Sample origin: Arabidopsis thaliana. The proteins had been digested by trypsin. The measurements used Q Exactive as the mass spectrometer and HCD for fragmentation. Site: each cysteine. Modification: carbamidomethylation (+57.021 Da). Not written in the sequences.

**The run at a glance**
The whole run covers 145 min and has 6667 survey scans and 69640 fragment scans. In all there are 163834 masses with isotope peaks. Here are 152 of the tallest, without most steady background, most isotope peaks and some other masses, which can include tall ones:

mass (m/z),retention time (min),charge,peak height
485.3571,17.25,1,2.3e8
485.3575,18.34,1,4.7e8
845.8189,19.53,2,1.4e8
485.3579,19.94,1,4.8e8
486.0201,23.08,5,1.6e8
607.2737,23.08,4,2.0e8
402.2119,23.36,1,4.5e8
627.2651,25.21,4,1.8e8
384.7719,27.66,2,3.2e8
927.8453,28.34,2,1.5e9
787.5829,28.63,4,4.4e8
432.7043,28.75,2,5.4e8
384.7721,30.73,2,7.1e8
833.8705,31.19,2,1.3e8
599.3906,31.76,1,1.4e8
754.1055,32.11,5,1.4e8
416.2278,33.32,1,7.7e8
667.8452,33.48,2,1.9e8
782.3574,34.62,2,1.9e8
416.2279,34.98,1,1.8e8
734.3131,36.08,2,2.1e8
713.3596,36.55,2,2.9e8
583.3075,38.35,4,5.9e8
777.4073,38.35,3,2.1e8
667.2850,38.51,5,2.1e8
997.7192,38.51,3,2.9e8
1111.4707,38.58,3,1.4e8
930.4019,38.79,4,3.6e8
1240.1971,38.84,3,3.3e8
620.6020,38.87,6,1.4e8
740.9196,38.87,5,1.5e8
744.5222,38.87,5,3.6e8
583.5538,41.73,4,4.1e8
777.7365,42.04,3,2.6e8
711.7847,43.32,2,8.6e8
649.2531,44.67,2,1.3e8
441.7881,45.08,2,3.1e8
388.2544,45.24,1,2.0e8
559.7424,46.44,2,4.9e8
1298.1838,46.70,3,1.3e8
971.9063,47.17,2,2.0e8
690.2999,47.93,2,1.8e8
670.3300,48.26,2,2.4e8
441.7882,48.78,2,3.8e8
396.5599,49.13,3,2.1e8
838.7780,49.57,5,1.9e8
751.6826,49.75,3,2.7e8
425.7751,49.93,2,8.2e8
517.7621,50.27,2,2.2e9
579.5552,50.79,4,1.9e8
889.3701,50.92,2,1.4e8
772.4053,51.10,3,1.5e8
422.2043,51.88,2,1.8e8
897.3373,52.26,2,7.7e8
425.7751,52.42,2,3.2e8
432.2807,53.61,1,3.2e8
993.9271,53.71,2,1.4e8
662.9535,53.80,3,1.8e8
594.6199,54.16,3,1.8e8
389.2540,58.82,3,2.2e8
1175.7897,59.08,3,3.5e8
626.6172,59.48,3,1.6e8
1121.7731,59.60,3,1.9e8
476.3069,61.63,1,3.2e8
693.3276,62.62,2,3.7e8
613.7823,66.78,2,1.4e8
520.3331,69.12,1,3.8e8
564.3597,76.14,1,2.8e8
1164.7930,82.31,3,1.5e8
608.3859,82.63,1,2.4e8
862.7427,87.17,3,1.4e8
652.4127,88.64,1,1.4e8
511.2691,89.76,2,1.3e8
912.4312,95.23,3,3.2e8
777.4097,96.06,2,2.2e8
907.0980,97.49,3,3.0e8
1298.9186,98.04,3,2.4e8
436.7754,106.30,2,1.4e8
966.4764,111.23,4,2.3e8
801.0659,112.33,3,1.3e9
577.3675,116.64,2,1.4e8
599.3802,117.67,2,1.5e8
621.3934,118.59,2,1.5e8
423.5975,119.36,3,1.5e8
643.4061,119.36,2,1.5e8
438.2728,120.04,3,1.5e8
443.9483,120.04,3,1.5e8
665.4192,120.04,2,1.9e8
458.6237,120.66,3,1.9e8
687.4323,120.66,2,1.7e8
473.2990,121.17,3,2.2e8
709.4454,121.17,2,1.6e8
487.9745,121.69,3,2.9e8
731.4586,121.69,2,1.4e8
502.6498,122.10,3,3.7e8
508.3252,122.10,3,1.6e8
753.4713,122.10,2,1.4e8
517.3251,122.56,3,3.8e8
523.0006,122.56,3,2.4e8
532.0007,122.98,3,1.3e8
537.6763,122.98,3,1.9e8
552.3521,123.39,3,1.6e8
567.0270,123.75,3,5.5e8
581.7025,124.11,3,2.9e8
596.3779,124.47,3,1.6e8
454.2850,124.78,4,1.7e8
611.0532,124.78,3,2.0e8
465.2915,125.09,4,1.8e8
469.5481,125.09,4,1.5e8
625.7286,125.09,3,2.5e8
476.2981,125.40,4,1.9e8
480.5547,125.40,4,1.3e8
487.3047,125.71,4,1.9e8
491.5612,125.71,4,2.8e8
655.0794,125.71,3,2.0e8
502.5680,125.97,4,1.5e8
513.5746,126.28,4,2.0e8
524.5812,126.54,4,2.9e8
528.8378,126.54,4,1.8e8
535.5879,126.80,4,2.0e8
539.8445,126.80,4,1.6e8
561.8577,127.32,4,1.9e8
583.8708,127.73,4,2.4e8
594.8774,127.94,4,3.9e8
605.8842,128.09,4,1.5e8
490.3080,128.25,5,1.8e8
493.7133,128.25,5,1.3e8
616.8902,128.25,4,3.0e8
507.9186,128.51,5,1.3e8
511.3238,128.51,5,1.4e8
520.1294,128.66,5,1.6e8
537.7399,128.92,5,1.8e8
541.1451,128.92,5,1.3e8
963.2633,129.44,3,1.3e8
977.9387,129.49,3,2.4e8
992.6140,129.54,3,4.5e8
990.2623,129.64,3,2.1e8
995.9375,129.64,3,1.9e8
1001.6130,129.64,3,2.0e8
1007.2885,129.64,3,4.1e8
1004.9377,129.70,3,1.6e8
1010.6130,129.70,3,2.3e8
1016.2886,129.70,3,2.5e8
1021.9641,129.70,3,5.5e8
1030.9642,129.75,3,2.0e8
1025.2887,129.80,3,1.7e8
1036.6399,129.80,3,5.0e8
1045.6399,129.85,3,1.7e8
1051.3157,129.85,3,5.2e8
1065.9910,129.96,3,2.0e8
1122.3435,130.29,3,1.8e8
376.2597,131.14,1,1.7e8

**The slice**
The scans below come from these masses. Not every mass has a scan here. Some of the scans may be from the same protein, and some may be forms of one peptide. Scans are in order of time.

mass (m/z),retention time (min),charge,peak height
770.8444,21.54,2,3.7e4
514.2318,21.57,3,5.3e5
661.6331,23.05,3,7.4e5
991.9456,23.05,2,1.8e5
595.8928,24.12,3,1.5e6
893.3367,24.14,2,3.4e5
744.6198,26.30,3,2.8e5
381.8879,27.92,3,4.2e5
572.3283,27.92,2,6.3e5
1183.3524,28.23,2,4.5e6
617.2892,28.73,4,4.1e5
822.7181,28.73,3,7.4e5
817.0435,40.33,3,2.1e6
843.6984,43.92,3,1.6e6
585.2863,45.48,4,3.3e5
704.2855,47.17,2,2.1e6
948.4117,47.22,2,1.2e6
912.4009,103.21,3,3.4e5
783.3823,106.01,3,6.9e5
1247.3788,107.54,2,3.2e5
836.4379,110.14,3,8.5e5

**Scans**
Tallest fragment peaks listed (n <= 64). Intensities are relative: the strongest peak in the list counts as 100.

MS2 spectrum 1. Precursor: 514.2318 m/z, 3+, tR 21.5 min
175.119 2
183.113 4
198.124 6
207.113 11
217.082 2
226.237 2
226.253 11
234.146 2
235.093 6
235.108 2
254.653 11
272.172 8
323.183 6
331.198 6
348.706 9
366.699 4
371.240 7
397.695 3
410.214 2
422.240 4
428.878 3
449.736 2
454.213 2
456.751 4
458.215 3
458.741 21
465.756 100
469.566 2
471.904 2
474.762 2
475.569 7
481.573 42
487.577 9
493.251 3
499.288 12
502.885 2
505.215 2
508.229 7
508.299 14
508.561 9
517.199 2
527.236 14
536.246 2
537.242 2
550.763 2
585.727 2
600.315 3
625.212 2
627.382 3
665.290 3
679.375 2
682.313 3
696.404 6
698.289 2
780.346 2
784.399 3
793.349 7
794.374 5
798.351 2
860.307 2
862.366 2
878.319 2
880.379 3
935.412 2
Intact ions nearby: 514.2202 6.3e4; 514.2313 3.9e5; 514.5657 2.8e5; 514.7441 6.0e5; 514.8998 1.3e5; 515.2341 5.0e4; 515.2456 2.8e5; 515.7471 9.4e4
Peptide: WRDS(ph)PSSHHVPR - very high
From: Uncharacterized protein T25B15_20 (T25B15_20, Q9FT57)
Peak assignments: {"precursor-H3PO4^3": 481.573, "y8^2": 458.741, "b4-H3PO4": 527.236, "y4": 508.299, "y4^2": 254.653, "precursor-NH3^3": 508.561, "y2": 272.172, "y3": 371.240, "precursor-H2O^3": 508.229, "y5^2": 323.183, "y6^2": 366.699, "b3": 458.215, "y9-H3PO4^2": 493.251, "y1": 175.119, "y8-H2O^2": 449.736, "b8-H3PO4": 935.412, "b4": 625.212, "b7-H2O": 878.319, "b7-H3PO4": 798.351, "b9^2": 585.727, "y7^2": 410.214, "y10-H3PO4^2": 550.763, "b8^2": 517.199}

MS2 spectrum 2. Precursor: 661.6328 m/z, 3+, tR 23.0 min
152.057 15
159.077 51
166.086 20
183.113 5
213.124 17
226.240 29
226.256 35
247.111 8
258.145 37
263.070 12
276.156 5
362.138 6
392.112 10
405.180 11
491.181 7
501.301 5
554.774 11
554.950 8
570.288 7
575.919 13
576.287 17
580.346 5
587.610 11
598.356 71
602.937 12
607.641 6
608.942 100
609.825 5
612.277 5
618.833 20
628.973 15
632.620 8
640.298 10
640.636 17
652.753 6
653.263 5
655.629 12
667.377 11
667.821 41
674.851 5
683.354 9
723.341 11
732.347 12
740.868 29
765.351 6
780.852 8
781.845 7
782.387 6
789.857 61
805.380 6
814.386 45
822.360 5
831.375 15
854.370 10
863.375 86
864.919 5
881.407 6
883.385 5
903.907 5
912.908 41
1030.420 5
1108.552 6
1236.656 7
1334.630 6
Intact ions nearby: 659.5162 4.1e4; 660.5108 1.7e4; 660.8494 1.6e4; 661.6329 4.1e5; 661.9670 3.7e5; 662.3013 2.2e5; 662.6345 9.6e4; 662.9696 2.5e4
Peptide: SAVM(ox)DEPETNKS(ph)PPKEK - very high
From: WW domain-containing protein (Q9LHL0)
Peak assignments: {"y15^3": 608.942, "y14^2": 863.375, "y5": 598.356, "y13^2": 789.857, "b2": 159.077, "y14-H3PO4^2": 814.386, "y15^2": 912.908, "y11^2": 667.821, "b3": 258.145, "y13-H3PO4^2": 740.868, "y11-H3PO4^2": 618.833, "precursor-CH4SO^3 M+1": 640.636, "y14-CH4SO^2": 831.375, "precursor-H3PO4^3": 628.973, "y14^3": 575.919, "y12^2": 732.347, "precursor-H2O^3": 655.629, "internal M(ox)D": 263.070, "y6-H3PO4": 667.377, "b4": 405.180, "y9^2": 554.774, "y12-H2O^2": 723.341, "b15^2": 854.370, "internal M(ox)DE": 392.112, "precursor-CH4SO^3": 640.298, "y12-H3PO4^2": 683.354, "y16^3": 632.620, "internal VM(ox)": 247.111, "y13-H2O^2": 780.852, "internal VM(ox)DE": 491.181, "y11-H3PO4": 1236.656, "internal PETNK": 570.288, "b15-H3PO4^2": 805.380, "internal VM(ox)D": 362.138, "y6": 765.351, "y11": 1334.630, "y4": 501.301, "y2": 276.156, "y5-H2O": 580.346, "y15-H2O^2": 903.907}

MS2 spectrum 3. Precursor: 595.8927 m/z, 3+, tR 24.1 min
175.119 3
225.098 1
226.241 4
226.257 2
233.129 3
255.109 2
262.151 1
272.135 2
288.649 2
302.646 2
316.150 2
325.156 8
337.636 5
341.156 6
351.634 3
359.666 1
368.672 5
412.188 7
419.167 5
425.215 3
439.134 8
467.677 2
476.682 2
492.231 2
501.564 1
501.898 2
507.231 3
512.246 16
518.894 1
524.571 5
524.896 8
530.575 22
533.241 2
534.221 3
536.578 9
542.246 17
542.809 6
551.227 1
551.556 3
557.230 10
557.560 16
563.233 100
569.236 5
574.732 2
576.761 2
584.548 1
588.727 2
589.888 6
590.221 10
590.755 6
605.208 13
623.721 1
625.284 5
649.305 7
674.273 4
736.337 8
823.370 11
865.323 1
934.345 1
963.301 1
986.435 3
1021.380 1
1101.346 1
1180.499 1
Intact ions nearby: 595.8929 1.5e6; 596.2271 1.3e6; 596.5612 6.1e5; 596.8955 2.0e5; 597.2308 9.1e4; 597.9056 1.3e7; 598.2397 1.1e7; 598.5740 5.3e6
Peptide: DRS(ph)PS(ph)PYSSHSYSR - very high
From: Uncharacterized protein At1g10890 (At1g10890, P0CB26)
Peak assignments: {"precursor-H3PO4^3": 563.233, "y9^2": 542.246, "y4": 512.246, "b5-H3PO4": 605.208, "y7": 823.370, "precursor-NH3^3": 590.221, "b3": 439.134, "y5^2": 325.156, "y6": 736.337, "y7^2": 412.188, "y5": 649.305, "precursor-H2O^3": 589.888, "b3-H3PO4": 341.156, "y6^2": 368.672, "y11-H3PO4^2": 625.284, "y11^2": 674.273, "y3": 425.215, "b6-H3PO4^2": 351.634, "y1": 175.119, "y8": 986.435, "b2": 272.135, "y9-H2O^2": 533.241, "b2-NH3": 255.109, "b8-H3PO4^2": 476.682, "y10-H3PO4^2": 576.761, "b10-H3PO4^2": 588.727, "y5-H2O^2": 316.150, "b7-H3PO4": 865.323, "internal SH": 225.098, "y6-H2O^2": 359.666, "y2": 262.151, "b7": 963.301}

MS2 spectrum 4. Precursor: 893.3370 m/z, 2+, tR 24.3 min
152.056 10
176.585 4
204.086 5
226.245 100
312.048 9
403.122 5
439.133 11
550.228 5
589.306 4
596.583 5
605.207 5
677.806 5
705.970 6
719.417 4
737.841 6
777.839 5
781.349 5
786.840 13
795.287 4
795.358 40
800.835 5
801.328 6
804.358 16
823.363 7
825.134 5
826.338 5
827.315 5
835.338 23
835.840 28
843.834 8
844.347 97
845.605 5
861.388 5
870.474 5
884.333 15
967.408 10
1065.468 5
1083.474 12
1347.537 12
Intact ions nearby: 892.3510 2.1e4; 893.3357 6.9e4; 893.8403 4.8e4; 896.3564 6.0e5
Peptide: DRS(ph)PS(ph)PYSSHSYSR - moderate
From: Uncharacterized protein At1g10890 (At1g10890, P0CB26), if the peptide is right
Peak assignments: {"precursor-H3PO4^2": 844.347, "precursor-H2O^2": 884.333, "y13-H3PO4^2": 786.840, "y11": 1347.537, "y9": 1083.474, "b3": 439.133, "y7": 823.363, "b5-H3PO4": 605.207, "y13-NH3^2": 827.315, "y9-H2O": 1065.468}

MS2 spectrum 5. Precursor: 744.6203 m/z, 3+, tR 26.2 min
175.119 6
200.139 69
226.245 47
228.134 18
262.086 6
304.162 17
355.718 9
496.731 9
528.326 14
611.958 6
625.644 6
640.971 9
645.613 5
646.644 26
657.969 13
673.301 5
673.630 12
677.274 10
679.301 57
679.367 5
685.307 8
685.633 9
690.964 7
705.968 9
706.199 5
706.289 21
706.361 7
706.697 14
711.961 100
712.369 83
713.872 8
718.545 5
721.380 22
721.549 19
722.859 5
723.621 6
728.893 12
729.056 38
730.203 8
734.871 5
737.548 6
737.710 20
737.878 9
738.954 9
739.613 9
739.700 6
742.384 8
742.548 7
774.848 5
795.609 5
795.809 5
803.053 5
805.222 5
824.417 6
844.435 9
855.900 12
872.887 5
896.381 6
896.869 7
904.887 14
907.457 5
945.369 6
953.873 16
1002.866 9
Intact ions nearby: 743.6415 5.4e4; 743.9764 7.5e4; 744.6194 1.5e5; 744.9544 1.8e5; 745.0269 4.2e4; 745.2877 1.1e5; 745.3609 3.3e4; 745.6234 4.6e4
Peptide: no peptide assigned

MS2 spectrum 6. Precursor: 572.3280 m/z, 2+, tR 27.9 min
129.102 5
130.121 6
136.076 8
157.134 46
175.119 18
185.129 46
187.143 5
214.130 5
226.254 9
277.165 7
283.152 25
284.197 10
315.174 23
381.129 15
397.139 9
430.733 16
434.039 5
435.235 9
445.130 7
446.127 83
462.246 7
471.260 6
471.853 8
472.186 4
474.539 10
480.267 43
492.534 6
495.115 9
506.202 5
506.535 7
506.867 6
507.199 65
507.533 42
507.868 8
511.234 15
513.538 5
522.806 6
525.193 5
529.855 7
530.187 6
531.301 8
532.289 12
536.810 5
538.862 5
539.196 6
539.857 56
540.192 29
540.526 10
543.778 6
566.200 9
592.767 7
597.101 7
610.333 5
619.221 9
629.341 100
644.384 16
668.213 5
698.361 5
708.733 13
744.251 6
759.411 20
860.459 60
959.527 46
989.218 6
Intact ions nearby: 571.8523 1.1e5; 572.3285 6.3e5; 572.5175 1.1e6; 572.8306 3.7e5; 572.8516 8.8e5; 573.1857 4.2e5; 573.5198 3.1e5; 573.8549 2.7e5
Peptide: AIVTDLNNKR - very high
From: Large ribosomal subunit protein uL4c (RPL4, O50061)
Peak assignments: {"y7": 860.459, "b2": 185.129, "y8": 959.527, "a2": 157.134, "y8^2": 480.267, "y6": 759.411, "y1": 175.119, "y5": 644.384, "y7^2": 430.733, "b3": 284.197, "y4": 531.301, "y8-H2O^2": 471.260, "y9^2": 536.810}

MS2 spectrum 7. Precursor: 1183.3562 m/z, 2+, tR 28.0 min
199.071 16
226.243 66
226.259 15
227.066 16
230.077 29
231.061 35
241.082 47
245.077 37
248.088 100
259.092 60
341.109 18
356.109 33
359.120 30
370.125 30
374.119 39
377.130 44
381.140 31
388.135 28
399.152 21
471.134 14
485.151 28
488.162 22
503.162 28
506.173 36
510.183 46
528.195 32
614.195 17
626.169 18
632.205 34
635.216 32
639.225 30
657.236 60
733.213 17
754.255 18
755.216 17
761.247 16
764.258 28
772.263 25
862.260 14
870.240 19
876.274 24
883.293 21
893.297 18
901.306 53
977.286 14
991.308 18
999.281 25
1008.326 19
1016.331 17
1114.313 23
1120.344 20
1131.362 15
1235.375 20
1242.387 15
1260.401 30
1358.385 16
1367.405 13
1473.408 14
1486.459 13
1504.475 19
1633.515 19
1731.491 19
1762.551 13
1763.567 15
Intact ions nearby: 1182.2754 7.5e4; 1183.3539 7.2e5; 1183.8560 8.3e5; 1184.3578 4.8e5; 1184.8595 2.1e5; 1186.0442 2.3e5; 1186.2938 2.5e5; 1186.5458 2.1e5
Peptide: EAS(ph)EEEDEDDEDEEEEEDN - high
From: Translation initiation factor eIF2B subunit epsilon (At2g34970, O64760)
Peak assignments: {"y2": 248.088, "internal EE": 259.092, "b6-H3PO4": 657.236, "b8-H3PO4": 901.306, "internal EE-H2O": 241.082, "y3": 377.130, "internal EED": 374.119, "internal ED": 245.077, "y4": 506.173, "y2-NH3": 231.061, "internal EED-H2O": 356.109, "y5": 635.216, "b5-H3PO4": 528.195, "internal EEE-H2O": 370.125, "y3-H2O": 359.120, "b11-H3PO4": 1260.401, "y2-H2O": 230.077, "y6": 764.258, "internal EEE": 388.135, "internal EEED": 503.162, "b7-H3PO4": 772.263, "b8": 999.281, "y7-NH3": 876.274, "b9": 1114.313, "y4-H2O": 488.162, "b4-H3PO4": 399.152, "y10-NH3": 1235.375, "y9-NH3": 1120.344, "b13-H3PO4": 1504.475, "b7": 870.240, "b14-H3PO4": 1633.515, "y8": 1008.326, "b14": 1731.491, "y8-NH3": 991.308, "b5": 626.169, "y7": 893.297, "b9-H3PO4": 1016.331, "b6": 755.216, "b11": 1358.385, "internal ED-H2O": 227.066, "b15-H3PO4 M+1": 1763.567, "b10-H3PO4": 1131.362, "b12": 1473.408, "b15-H3PO4": 1762.551}

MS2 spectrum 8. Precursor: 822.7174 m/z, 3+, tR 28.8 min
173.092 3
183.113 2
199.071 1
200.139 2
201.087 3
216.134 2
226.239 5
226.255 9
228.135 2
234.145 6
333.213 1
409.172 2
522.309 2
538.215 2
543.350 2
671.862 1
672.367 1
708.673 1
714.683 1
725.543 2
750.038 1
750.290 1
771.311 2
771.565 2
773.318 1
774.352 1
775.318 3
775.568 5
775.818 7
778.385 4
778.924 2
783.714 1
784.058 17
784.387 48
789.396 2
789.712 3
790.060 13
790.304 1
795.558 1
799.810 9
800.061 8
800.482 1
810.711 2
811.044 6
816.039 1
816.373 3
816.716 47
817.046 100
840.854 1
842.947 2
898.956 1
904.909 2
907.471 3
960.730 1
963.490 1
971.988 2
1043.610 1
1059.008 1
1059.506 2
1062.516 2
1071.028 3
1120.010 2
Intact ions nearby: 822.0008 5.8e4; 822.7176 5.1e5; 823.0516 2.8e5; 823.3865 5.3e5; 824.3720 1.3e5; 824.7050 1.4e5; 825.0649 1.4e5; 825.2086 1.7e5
Peptide: QVS(ph)EEEEGRPSDKDEKPIVSK - very high
From: DNA-binding bromodomain-containing protein (At3g57980, A0A1I9LTJ3)
Peak assignments: {"precursor-NH3^3": 817.046, "precursor-H2O^3": 816.716, "precursor-H3PO4^3": 790.060, "y2": 234.145, "y19-H3PO4^2": 1071.028, "y16^2": 907.471, "y19^2": 1120.010, "y5": 543.350, "y17^2": 971.988, "y9^2": 522.309, "a2": 200.139, "y2-H2O": 216.134, "b2": 228.135, "y15^2": 842.947, "y3": 333.213, "y12^2 M+1": 672.367, "y12^2": 671.862, "y7": 800.482, "y9": 1043.610, "y16-NH3^2": 898.956}

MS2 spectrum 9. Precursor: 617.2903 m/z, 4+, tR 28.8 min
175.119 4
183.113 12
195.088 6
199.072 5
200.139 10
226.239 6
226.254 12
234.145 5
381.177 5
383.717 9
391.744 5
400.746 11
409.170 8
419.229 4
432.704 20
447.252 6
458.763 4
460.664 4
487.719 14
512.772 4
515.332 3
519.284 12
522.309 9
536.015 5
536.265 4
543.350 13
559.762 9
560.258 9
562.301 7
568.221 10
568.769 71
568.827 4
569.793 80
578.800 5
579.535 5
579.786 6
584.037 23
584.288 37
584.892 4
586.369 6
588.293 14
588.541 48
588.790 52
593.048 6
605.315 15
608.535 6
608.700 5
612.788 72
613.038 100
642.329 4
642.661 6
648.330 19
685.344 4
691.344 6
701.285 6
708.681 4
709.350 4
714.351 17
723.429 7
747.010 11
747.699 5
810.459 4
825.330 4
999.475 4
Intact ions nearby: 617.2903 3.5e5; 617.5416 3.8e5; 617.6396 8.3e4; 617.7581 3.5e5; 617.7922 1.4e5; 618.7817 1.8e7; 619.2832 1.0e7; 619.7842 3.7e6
The same neutral mass as scan 8, in a different charge state and at about the same time. Recurring here: scan 8's y2, y5 and y9^2.
Peptide: QVS(ph)EEEEGRPSDKDEKPIVSK - moderate; or QVSEEEEGRPS(ph)DKDEKPIVSK - very low
Too few site-determining ions to place the modification firmly.
From: DNA-binding bromodomain-containing protein (At3g57980, A0A1I9LTJ3)
Peak assignments (first sequence): {"precursor-NH3^4": 613.038, "precursor-H2O^4": 612.788, "y17^3": 648.330, "y16^3": 605.315, "y5": 543.350, "y14^3": 519.284, "y19^3": 747.010, "y7^2": 400.746, "a2": 200.139, "y9^2": 522.309, "y15^3": 562.301, "y18^3": 691.344, "y2": 234.145, "y7-H2O^2": 391.744}

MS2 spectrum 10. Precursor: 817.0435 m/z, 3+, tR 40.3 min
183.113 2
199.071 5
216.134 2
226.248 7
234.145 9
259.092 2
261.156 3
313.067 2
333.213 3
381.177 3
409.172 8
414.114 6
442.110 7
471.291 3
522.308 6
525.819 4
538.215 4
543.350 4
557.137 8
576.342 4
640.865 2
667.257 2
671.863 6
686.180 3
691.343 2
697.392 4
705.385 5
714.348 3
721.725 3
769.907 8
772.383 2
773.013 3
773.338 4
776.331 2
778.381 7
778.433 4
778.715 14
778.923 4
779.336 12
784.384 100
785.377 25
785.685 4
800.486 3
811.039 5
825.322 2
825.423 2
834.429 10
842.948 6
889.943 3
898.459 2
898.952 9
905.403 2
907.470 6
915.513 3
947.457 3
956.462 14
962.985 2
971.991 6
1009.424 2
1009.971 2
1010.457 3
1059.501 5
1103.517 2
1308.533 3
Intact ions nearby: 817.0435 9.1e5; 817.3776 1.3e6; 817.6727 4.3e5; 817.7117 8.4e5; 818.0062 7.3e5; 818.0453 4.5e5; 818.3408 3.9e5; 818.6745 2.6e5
Against scan 8, the neutral mass is about 17.02 Da lighter. The peaks in common include scan 8's y3, y5, y7, y9^2, y12^2, y15^2, y16^2 and y17^2.
Peptide: (pyro)-QVS(ph)EEEEGRPSDKDEKPIVSK - very high
From: DNA-binding bromodomain-containing protein (At3g57980, A0A1I9LTJ3)
Peak assignments: {"precursor-H3PO4^3": 784.384, "y15-NH3^2": 834.429, "y16-NH3^2": 898.952, "y2": 234.145, "b4-H3PO4": 409.172, "y14-NH3^2": 769.907, "y16^2": 907.470, "y15^2": 842.948, "y9^2": 522.308, "y12^2": 671.863, "y17^2": 971.991, "b19-H3PO4^2": 1059.501, "precursor-H2O^3": 811.039, "y14^2": 778.433, "y5": 543.350, "b5-H3PO4": 538.215, "y7": 800.486, "b12-H3PO4": 1308.533, "y8": 915.513, "y3": 333.213, "b14-H3PO4^2": 776.331, "b9-H3PO4": 1009.424, "y18^3": 691.343, "b18-H3PO4^2": 1009.971, "y2-H2O": 216.134, "y17-H2O^2": 962.985, "b6-H3PO4": 667.257, "a2": 183.113, "y16-H2O^2": 898.459, "internal EE": 259.092, "b14^2": 825.322}

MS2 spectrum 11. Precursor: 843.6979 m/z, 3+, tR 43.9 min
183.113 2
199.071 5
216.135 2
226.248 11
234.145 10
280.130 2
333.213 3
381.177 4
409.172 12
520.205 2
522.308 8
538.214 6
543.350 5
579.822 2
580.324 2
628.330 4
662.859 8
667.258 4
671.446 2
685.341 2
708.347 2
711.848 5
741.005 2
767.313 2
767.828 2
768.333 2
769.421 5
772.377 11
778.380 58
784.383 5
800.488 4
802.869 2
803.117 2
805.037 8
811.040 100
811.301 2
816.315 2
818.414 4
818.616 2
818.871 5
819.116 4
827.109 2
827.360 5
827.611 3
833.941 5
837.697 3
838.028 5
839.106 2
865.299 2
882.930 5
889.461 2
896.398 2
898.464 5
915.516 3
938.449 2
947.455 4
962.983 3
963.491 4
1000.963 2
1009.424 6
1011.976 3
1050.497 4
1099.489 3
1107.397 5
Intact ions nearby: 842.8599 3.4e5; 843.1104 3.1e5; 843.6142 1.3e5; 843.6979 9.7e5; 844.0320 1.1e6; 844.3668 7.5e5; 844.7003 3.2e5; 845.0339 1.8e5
Against scan 10, the neutral mass is about 79.96 Da heavier. The peaks in common include scan 10's y2, y3, y5, y7, y8 and y9^2. Shifted by that mass, divided by the ion's charge: scan 10's b14^2 to 865.299, y12^2 to 711.848, y14^2 to 818.414, y15^2 to 882.930, y16^2 to 947.455.
Peptide: (pyro)-QVS(ph)EEEEGRPS(ph)DKDEKPIVSK - very high
From: DNA-binding bromodomain-containing protein (At3g57980, A0A1I9LTJ3)
Peak assignments: {"precursor-H3PO4^3": 811.040, "b4-H3PO4": 409.172, "y2": 234.145, "y12-H3PO4^2": 662.859, "y9^2": 522.308, "b5-H3PO4": 538.214, "b9-H3PO4": 1009.424, "y16-H3PO4^2": 898.464, "precursor-NH3^3": 838.028, "b9": 1107.397, "y5": 543.350, "y12^2": 711.848, "y14-H3PO4^2": 769.421, "y15-H3PO4^2": 833.941, "y15^2": 882.930, "y14^2": 818.414, "y17-H3PO4^2 M+1": 963.491, "y7": 800.488, "y16^2": 947.455, "b6-H3PO4": 667.258, "y17-H3PO4^2": 962.983, "y3": 333.213, "b19-H3PO4^2": 1099.489, "precursor-H2O^3": 837.697, "y17^2": 1011.976, "y8": 915.516, "y2-H2O": 216.135, "y10^2 M+1": 580.324, "y16-H2O^2": 938.449, "b14^2": 865.299, "a2": 183.113, "y6": 671.446, "b3-H3PO4": 280.130, "y10^2": 579.822, "b14-H3PO4^2": 816.315}

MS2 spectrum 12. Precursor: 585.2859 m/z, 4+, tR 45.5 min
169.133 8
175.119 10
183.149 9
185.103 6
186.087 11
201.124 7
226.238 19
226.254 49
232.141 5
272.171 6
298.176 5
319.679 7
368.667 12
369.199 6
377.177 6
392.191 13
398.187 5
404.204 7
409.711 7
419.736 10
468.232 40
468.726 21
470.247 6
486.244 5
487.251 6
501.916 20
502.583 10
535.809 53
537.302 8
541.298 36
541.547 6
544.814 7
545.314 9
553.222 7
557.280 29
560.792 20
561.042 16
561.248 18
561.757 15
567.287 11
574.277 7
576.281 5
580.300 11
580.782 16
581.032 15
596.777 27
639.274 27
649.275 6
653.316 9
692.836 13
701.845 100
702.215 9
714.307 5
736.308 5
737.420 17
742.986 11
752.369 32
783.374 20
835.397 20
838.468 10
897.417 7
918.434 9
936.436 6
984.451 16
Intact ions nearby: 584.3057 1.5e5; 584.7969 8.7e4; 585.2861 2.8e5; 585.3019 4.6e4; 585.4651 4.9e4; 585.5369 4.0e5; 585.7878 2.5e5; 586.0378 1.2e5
Peptide: KTES(ph)LPVTPIAHSNPESTHGR - low; or KT(ph)ESLPVTPIAHSNPESTHGR - low
Too few site-determining ions to place the modification firmly.
From: RING-type E3 ubiquitin transferase (AT9943_LOCUS10553, A0A7G2ENM4)
Peak assignments (first sequence): {"y13^2": 701.845, "y13^3": 468.232, "b5-H3PO4": 541.298, "y14^2": 752.369, "y5": 557.280, "b5": 639.274, "y11^2": 596.777, "b8^2": 468.726, "precursor-H3PO4^4": 560.792, "b7": 835.397, "y14^3": 501.916, "y7": 783.374, "b7-H3PO4": 737.420, "precursor-H3PO4^4 M+1": 561.042, "y9": 984.451, "precursor-H2O^4": 580.782, "precursor-NH3^4": 581.032, "y7^2": 392.191, "y13-H2O^2": 692.836, "b6^2": 368.667, "y16^3": 567.287, "b8-H3PO4": 838.468, "b8-H3PO4^2": 419.736, "y1": 175.119, "b8-H2O": 918.434, "y12^2": 653.316, "y8": 897.417, "b6-H3PO4^2": 319.679, "internal VT": 201.124, "b8": 936.436, "y3^2": 185.103, "y3": 369.199, "y4": 470.247, "internal PVT": 298.176, "y11^3": 398.187, "y2": 232.141}

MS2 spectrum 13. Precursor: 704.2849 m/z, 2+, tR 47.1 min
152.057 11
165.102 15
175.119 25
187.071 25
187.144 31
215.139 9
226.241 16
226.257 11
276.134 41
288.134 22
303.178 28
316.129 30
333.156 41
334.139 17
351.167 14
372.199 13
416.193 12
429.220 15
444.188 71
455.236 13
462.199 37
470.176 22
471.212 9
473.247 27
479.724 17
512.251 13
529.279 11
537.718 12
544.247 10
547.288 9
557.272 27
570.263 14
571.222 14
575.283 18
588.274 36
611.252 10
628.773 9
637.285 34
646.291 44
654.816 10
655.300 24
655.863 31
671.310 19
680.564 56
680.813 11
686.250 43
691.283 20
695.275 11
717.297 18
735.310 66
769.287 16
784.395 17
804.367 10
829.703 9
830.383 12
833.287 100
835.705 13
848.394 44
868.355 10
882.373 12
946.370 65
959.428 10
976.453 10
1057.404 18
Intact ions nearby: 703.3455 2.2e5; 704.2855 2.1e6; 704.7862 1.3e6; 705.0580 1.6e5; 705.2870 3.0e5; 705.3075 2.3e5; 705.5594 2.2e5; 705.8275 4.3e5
Peptide: EGFQIM(ox)DTS(ph)QR - very high
From: Calcium-dependent protein kinase 32 (CPK32, Q6NLQ6)
Peak assignments: {"y6": 833.287, "b4-H2O": 444.188, "y6-H3PO4": 735.310, "y7": 946.370, "y7-H3PO4": 848.394, "y5": 686.250, "internal FQ": 276.134, "internal GFQ": 333.156, "b4": 462.199, "y5-H3PO4": 588.274, "b3-H2O": 316.129, "y2": 303.178, "b5-H2O": 557.272, "y4-H3PO4": 473.247, "y1": 175.119, "b2": 187.071, "precursor-H3PO4^2": 655.300, "y3": 470.176, "y8-NH3": 1057.404, "b5": 575.283, "b3": 334.139, "y6-CH4SO": 769.287, "y4": 571.222, "y3-H3PO4": 372.199, "y7-CH4SO": 882.373, "y8^2": 537.718, "precursor-H2O^2": 695.275, "y9^2": 611.252, "y8-H3PO4": 976.453, "a5": 547.288}

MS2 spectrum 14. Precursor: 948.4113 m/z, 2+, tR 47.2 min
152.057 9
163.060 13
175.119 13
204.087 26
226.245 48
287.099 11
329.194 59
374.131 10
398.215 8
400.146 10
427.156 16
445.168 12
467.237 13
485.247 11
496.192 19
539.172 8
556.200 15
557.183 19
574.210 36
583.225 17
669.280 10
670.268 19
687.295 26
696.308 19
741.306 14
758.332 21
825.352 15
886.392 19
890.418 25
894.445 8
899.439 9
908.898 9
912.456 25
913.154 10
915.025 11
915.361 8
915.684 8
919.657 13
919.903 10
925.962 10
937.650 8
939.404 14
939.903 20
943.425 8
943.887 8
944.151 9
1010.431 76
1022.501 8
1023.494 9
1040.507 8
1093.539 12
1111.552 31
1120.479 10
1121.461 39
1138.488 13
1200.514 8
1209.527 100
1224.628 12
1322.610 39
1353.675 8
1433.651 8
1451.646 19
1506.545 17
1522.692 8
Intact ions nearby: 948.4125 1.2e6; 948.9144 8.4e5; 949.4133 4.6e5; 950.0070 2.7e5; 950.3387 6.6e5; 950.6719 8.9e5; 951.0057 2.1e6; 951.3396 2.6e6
Peptide: DGNSAEIAQGQELSS(ph)PGR - very high
From: RING-type E3 ubiquitin transferase (AT9943_LOCUS10553, A0A7G2ENM4)
Peak assignments: {"y11": 1209.527, "y9": 1010.431, "y3": 329.194, "y10-NH3": 1121.461, "y12": 1322.610, "b6": 574.210, "y11-H3PO4": 1111.552, "b7": 687.295, "y9-H3PO4": 912.456, "b8": 758.332, "precursor-NH3^2": 939.903, "y4": 496.192, "b9": 886.392, "y13": 1451.646, "b6-NH3": 557.183, "b7-NH3": 670.268, "y6": 696.308, "y5": 583.225, "b5-H2O": 427.156, "y7": 825.352, "b6-H2O": 556.200, "b8-NH3": 741.306, "precursor-H2O^2": 939.404, "y10": 1138.488, "y1": 175.119, "y12-H3PO4": 1224.628, "b5": 445.168, "y5-H3PO4": 485.247, "b3": 287.099, "b4": 374.131, "b7-H2O": 669.280, "y10-H2O": 1120.479, "b12": 1200.514, "y13-H3PO4": 1353.675, "y10-H3PO4": 1040.507, "y4-H3PO4": 398.215, "y14": 1522.692, "y13-H2O": 1433.651}

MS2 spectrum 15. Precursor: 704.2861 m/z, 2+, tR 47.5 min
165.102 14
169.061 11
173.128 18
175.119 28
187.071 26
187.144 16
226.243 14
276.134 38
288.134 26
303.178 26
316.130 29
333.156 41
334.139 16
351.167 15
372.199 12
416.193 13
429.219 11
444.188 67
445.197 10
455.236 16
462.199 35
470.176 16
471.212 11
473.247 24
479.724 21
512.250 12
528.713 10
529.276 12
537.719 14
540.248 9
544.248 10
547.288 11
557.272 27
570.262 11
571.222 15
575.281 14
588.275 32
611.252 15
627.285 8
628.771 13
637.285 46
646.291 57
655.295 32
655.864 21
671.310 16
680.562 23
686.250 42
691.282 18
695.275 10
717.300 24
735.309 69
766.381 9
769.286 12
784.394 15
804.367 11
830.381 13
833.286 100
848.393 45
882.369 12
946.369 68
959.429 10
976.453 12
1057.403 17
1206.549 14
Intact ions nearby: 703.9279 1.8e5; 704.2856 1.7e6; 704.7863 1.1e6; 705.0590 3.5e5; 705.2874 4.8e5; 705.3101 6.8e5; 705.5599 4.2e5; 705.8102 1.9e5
Same precursor as scan 13 and at about the same time. The peaks in common include that scan's y2, y3, y4, y5, y6, y7, y8^2 and y9^2.
Peptide: EGFQIM(ox)DTS(ph)QR - very high
From: Calcium-dependent protein kinase 32 (CPK32, Q6NLQ6)
Peak assignments: {"y6": 833.286, "y6-H3PO4": 735.309, "y7": 946.369, "b4-H2O": 444.188, "y7-H3PO4": 848.393, "y5": 686.250, "internal GFQ": 333.156, "internal FQ": 276.134, "b4": 462.199, "precursor-H3PO4^2": 655.295, "y5-H3PO4": 588.275, "b3-H2O": 316.130, "y1": 175.119, "b5-H2O": 557.272, "y2": 303.178, "b2": 187.071, "y4-H3PO4": 473.247, "y8-NH3": 1057.403, "b3": 334.139, "y3": 470.176, "y9^2": 611.252, "y4": 571.222, "b5": 575.281, "y8^2": 537.719, "y6-CH4SO": 769.286, "y8-H3PO4": 976.453, "y3-H3PO4": 372.199, "y7-CH4SO": 882.369, "b2-H2O": 169.061, "a5": 547.288, "precursor-H2O^2": 695.275, "y8-H2O^2": 528.713}

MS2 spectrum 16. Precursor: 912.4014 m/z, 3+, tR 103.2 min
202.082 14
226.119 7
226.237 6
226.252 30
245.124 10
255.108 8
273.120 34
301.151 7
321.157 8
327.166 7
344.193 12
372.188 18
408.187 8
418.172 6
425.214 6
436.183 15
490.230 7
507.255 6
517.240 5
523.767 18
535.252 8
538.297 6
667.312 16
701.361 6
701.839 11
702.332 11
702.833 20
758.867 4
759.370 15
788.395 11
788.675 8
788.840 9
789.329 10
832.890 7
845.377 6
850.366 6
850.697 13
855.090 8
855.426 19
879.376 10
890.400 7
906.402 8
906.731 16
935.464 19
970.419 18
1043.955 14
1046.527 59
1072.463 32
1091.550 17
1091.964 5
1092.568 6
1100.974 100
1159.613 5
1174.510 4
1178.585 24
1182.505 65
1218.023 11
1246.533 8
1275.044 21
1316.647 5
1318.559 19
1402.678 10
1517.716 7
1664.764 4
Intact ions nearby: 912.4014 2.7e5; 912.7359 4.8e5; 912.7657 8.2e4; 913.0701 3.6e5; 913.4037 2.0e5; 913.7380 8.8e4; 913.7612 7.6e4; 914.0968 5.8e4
Peptide: VSGGAYGGFCDFDSHSGVFSYLSYR - very high
From: Presequence protease 1, chloroplastic/mitochondrial (PREP1, Q9LJL3)
Peak assignments: {"y19^2": 1100.974, "y20^2": 1182.505, "internal SGGA": 273.120, "y18^2": 1072.463, "y10": 1178.585, "y23^2": 1275.044, "y24^2": 1318.559, "y7": 935.464, "y16^2": 970.419, "b5": 372.188, "y9": 1091.550, "precursor-NH3^3": 906.731, "y17^2": 1043.955, "internal SGG": 202.082, "y23^3 M+1": 850.697, "a5": 344.193, "y21^2": 1218.023, "y12^2": 701.839, "y6": 788.395, "y24^3": 879.376, "y12": 1402.678, "y22^2": 1246.533, "precursor-H2O^3": 906.402, "y2-NH3": 321.157, "b6": 535.252, "y3-NH3": 408.187, "b4": 301.151, "y15^2": 890.400, "y14^2": 832.890, "y13": 1517.716, "b3-H2O": 226.119, "y4": 538.297, "a6": 507.255, "y3": 425.214, "y23^3": 850.366, "y5": 701.361, "y19-H2O^2": 1091.964, "b6-H2O": 517.240, "y14": 1664.764}

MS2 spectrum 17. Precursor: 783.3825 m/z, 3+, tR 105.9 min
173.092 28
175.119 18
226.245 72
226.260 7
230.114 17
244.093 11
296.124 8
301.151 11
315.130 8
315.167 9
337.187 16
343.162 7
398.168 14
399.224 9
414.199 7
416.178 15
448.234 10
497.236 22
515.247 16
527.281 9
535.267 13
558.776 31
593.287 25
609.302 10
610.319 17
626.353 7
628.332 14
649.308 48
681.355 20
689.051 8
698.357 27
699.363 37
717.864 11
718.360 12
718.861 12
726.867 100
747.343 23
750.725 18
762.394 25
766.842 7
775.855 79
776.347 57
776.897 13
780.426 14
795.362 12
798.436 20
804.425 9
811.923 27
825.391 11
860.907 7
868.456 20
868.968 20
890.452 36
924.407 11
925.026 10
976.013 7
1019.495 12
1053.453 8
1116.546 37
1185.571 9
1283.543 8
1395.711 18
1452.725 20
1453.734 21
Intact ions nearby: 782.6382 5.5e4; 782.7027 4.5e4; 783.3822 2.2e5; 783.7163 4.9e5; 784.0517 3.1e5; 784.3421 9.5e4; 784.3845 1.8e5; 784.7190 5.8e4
Peptide: TAGADVLAVGPLS(ph)PEQINSCLR - very high
From: Uncharacterized protein T25B15_20 (T25B15_20, Q9FT57)
Peak assignments: {"y13-H3PO4^2": 726.867, "y13^2": 775.855, "y5": 649.308, "y9": 1116.546, "b8": 699.363, "y7": 890.452, "y9^2": 558.776, "b2": 173.092, "y12-H3PO4^2": 698.357, "y15-H3PO4^2": 811.923, "y6": 762.394, "y10-H3PO4^2": 593.287, "y12^2": 747.343, "b6-H2O": 497.236, "y13-H3PO4 M+1": 1453.734, "b8-H2O": 681.355, "y16-H3PO4^2": 868.456, "y13-H3PO4": 1452.725, "b9": 798.436, "y1": 175.119, "precursor-H3PO4^3": 750.725, "y12-H3PO4": 1395.711, "b7-H2O": 610.319, "b3": 230.114, "b6": 515.247, "b5": 416.178, "b5-H2O": 398.168, "b9-H2O": 780.426, "b7": 628.332, "y4": 535.267, "y8": 1019.495, "internal GAD": 244.093, "y14^2": 825.391, "b4": 301.151, "y3": 448.234, "y10-H3PO4": 1185.571, "internal ADVL": 399.224, "internal INS": 315.167, "internal AGAD": 315.130, "y10": 1283.543, "y15^2": 860.907, "internal GADV": 343.162}

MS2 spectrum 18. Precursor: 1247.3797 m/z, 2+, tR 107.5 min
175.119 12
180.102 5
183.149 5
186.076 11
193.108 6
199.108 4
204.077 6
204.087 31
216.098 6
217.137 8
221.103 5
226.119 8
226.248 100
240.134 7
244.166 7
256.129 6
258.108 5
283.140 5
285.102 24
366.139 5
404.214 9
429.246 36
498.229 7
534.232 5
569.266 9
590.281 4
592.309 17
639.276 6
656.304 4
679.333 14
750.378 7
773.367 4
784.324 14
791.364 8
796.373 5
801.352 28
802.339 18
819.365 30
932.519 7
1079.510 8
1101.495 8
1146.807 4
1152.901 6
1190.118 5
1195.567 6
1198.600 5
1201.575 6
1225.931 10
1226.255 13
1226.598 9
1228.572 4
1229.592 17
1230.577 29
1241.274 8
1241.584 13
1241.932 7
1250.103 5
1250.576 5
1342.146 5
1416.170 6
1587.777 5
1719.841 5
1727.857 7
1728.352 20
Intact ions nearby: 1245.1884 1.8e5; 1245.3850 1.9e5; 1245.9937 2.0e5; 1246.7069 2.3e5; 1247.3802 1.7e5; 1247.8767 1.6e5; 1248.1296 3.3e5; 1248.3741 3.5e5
Peptide: unidentified

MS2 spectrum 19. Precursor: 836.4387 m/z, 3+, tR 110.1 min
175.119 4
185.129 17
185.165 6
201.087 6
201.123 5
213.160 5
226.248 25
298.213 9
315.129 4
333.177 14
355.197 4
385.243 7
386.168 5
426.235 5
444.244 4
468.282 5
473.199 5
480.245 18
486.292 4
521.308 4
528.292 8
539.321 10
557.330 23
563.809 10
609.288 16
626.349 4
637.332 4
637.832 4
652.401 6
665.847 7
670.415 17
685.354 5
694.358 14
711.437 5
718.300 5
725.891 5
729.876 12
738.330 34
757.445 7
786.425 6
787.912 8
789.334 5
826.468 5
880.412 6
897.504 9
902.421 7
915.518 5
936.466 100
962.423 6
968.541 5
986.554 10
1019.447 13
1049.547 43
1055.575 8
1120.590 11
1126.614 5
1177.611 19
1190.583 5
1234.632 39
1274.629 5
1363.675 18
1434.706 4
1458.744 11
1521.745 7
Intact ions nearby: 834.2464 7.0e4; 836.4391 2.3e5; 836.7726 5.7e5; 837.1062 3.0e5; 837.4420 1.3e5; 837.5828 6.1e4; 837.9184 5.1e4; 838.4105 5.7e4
Peptide: LAISTALSSAASAEGGAIVVEEFGEK - very high
From: Large ribosomal subunit protein uL4c (RPL4, O50061)
Peak assignments: {"y8": 936.466, "y9": 1049.547, "y12": 1234.632, "y6": 738.330, "b6": 557.330, "y11": 1177.611, "y13": 1363.675, "y4": 480.245, "b2": 185.129, "b7": 670.415, "y5": 609.288, "y3": 333.177, "b17": 1458.744, "y10": 1120.590, "b11": 986.554, "b6-H2O": 539.321, "b10-H2O": 897.504, "b3": 298.213, "b12-H2O": 1055.575, "b4": 385.243, "y15": 1521.745, "b8": 757.445, "internal IV-CO": 185.165, "b7-H2O": 652.401, "internal AE": 201.087, "internal IV": 213.160, "b5-H2O": 468.282, "b11-H2O": 968.541, "internal IS": 201.123, "b13-H2O": 1126.614, "b10": 915.518, "b9-H2O": 826.468, "b5": 486.292, "y14": 1434.706, "internal AEGG": 315.129}

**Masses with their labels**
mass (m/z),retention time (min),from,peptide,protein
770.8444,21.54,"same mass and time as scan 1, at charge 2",WRDS(ph)PSSHHVPR,Uncharacterized protein T25B15_20 (Q9FT57)
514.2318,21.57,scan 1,WRDS(ph)PSSHHVPR,Uncharacterized protein T25B15_20 (Q9FT57)
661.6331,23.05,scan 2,SAVM(ox)DEPETNKS(ph)PPKEK,WW domain-containing protein (Q9LHL0)
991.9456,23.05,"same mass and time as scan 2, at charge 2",SAVM(ox)DEPETNKS(ph)PPKEK,WW domain-containing protein (Q9LHL0)
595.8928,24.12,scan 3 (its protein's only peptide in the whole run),DRS(ph)PS(ph)PYSSHSYSR,At1g10890 (rests on one peptide)
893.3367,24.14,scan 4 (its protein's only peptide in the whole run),DRS(ph)PS(ph)PYSSHSYSR (uncertain),"At1g10890, if the peptide is right (rests on one peptide)"
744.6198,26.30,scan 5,unknown,-
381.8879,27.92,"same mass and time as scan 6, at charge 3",AIVTDLNNKR,RPL4
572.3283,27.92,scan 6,AIVTDLNNKR,RPL4
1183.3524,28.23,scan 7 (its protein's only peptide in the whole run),EAS(ph)EEEDEDDEDEEEEEDN,Translation initiation factor eIF2B subunit epsilon (O64760) (rests on one peptide)
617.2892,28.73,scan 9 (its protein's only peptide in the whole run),QVS(ph)EEEEGRPSDKDEKPIVSK (site uncertain),DNA-binding bromodomain-containing protein (A0A1I9LTJ3) (rests on one peptide)
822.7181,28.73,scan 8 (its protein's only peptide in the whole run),QVS(ph)EEEEGRPSDKDEKPIVSK,DNA-binding bromodomain-containing protein (A0A1I9LTJ3) (rests on one peptide)
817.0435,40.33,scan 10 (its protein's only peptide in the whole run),(pyro)-QVS(ph)EEEEGRPSDKDEKPIVSK,DNA-binding bromodomain-containing protein (A0A1I9LTJ3) (rests on one peptide)
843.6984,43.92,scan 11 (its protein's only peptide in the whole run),(pyro)-QVS(ph)EEEEGRPS(ph)DKDEKPIVSK,DNA-binding bromodomain-containing protein (A0A1I9LTJ3) (rests on one peptide)
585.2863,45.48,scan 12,KTES(ph)LPVTPIAHSNPESTHGR (site uncertain),RING-type E3 ubiquitin transferase (A0A7G2ENM4)
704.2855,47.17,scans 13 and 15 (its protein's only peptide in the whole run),EGFQIM(ox)DTS(ph)QR,CPK32 (rests on one peptide)
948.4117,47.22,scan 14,DGNSAEIAQGQELSS(ph)PGR,RING-type E3 ubiquitin transferase (A0A7G2ENM4)
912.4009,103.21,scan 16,VSGGAYGGFCDFDSHSGVFSYLSYR,PREP1
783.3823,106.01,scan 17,TAGADVLAVGPLS(ph)PEQINSCLR,Uncharacterized protein T25B15_20 (Q9FT57)
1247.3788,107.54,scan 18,unknown,-
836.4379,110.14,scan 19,LAISTALSSAASAEGGAIVVEEFGEK,RPL4

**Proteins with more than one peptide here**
- Scans 1 and 17: 2 peptides of Uncharacterized protein T25B15_20 (T25B15_20, Q9FT57). These scans cover residues 33-44 and 1029-1050 of its 1677 residues.
- Scans 6 and 19: 2 peptides of Large ribosomal subunit protein uL4c (RPL4, O50061). These scans cover residues 86-95 and 158-183 of its 282 residues.
- Scans 12 and 14: 2 peptides of RING-type E3 ubiquitin transferase (AT9943_LOCUS10553, A0A7G2ENM4). These scans cover residues 340-357 and 487-507 of its 805 residues.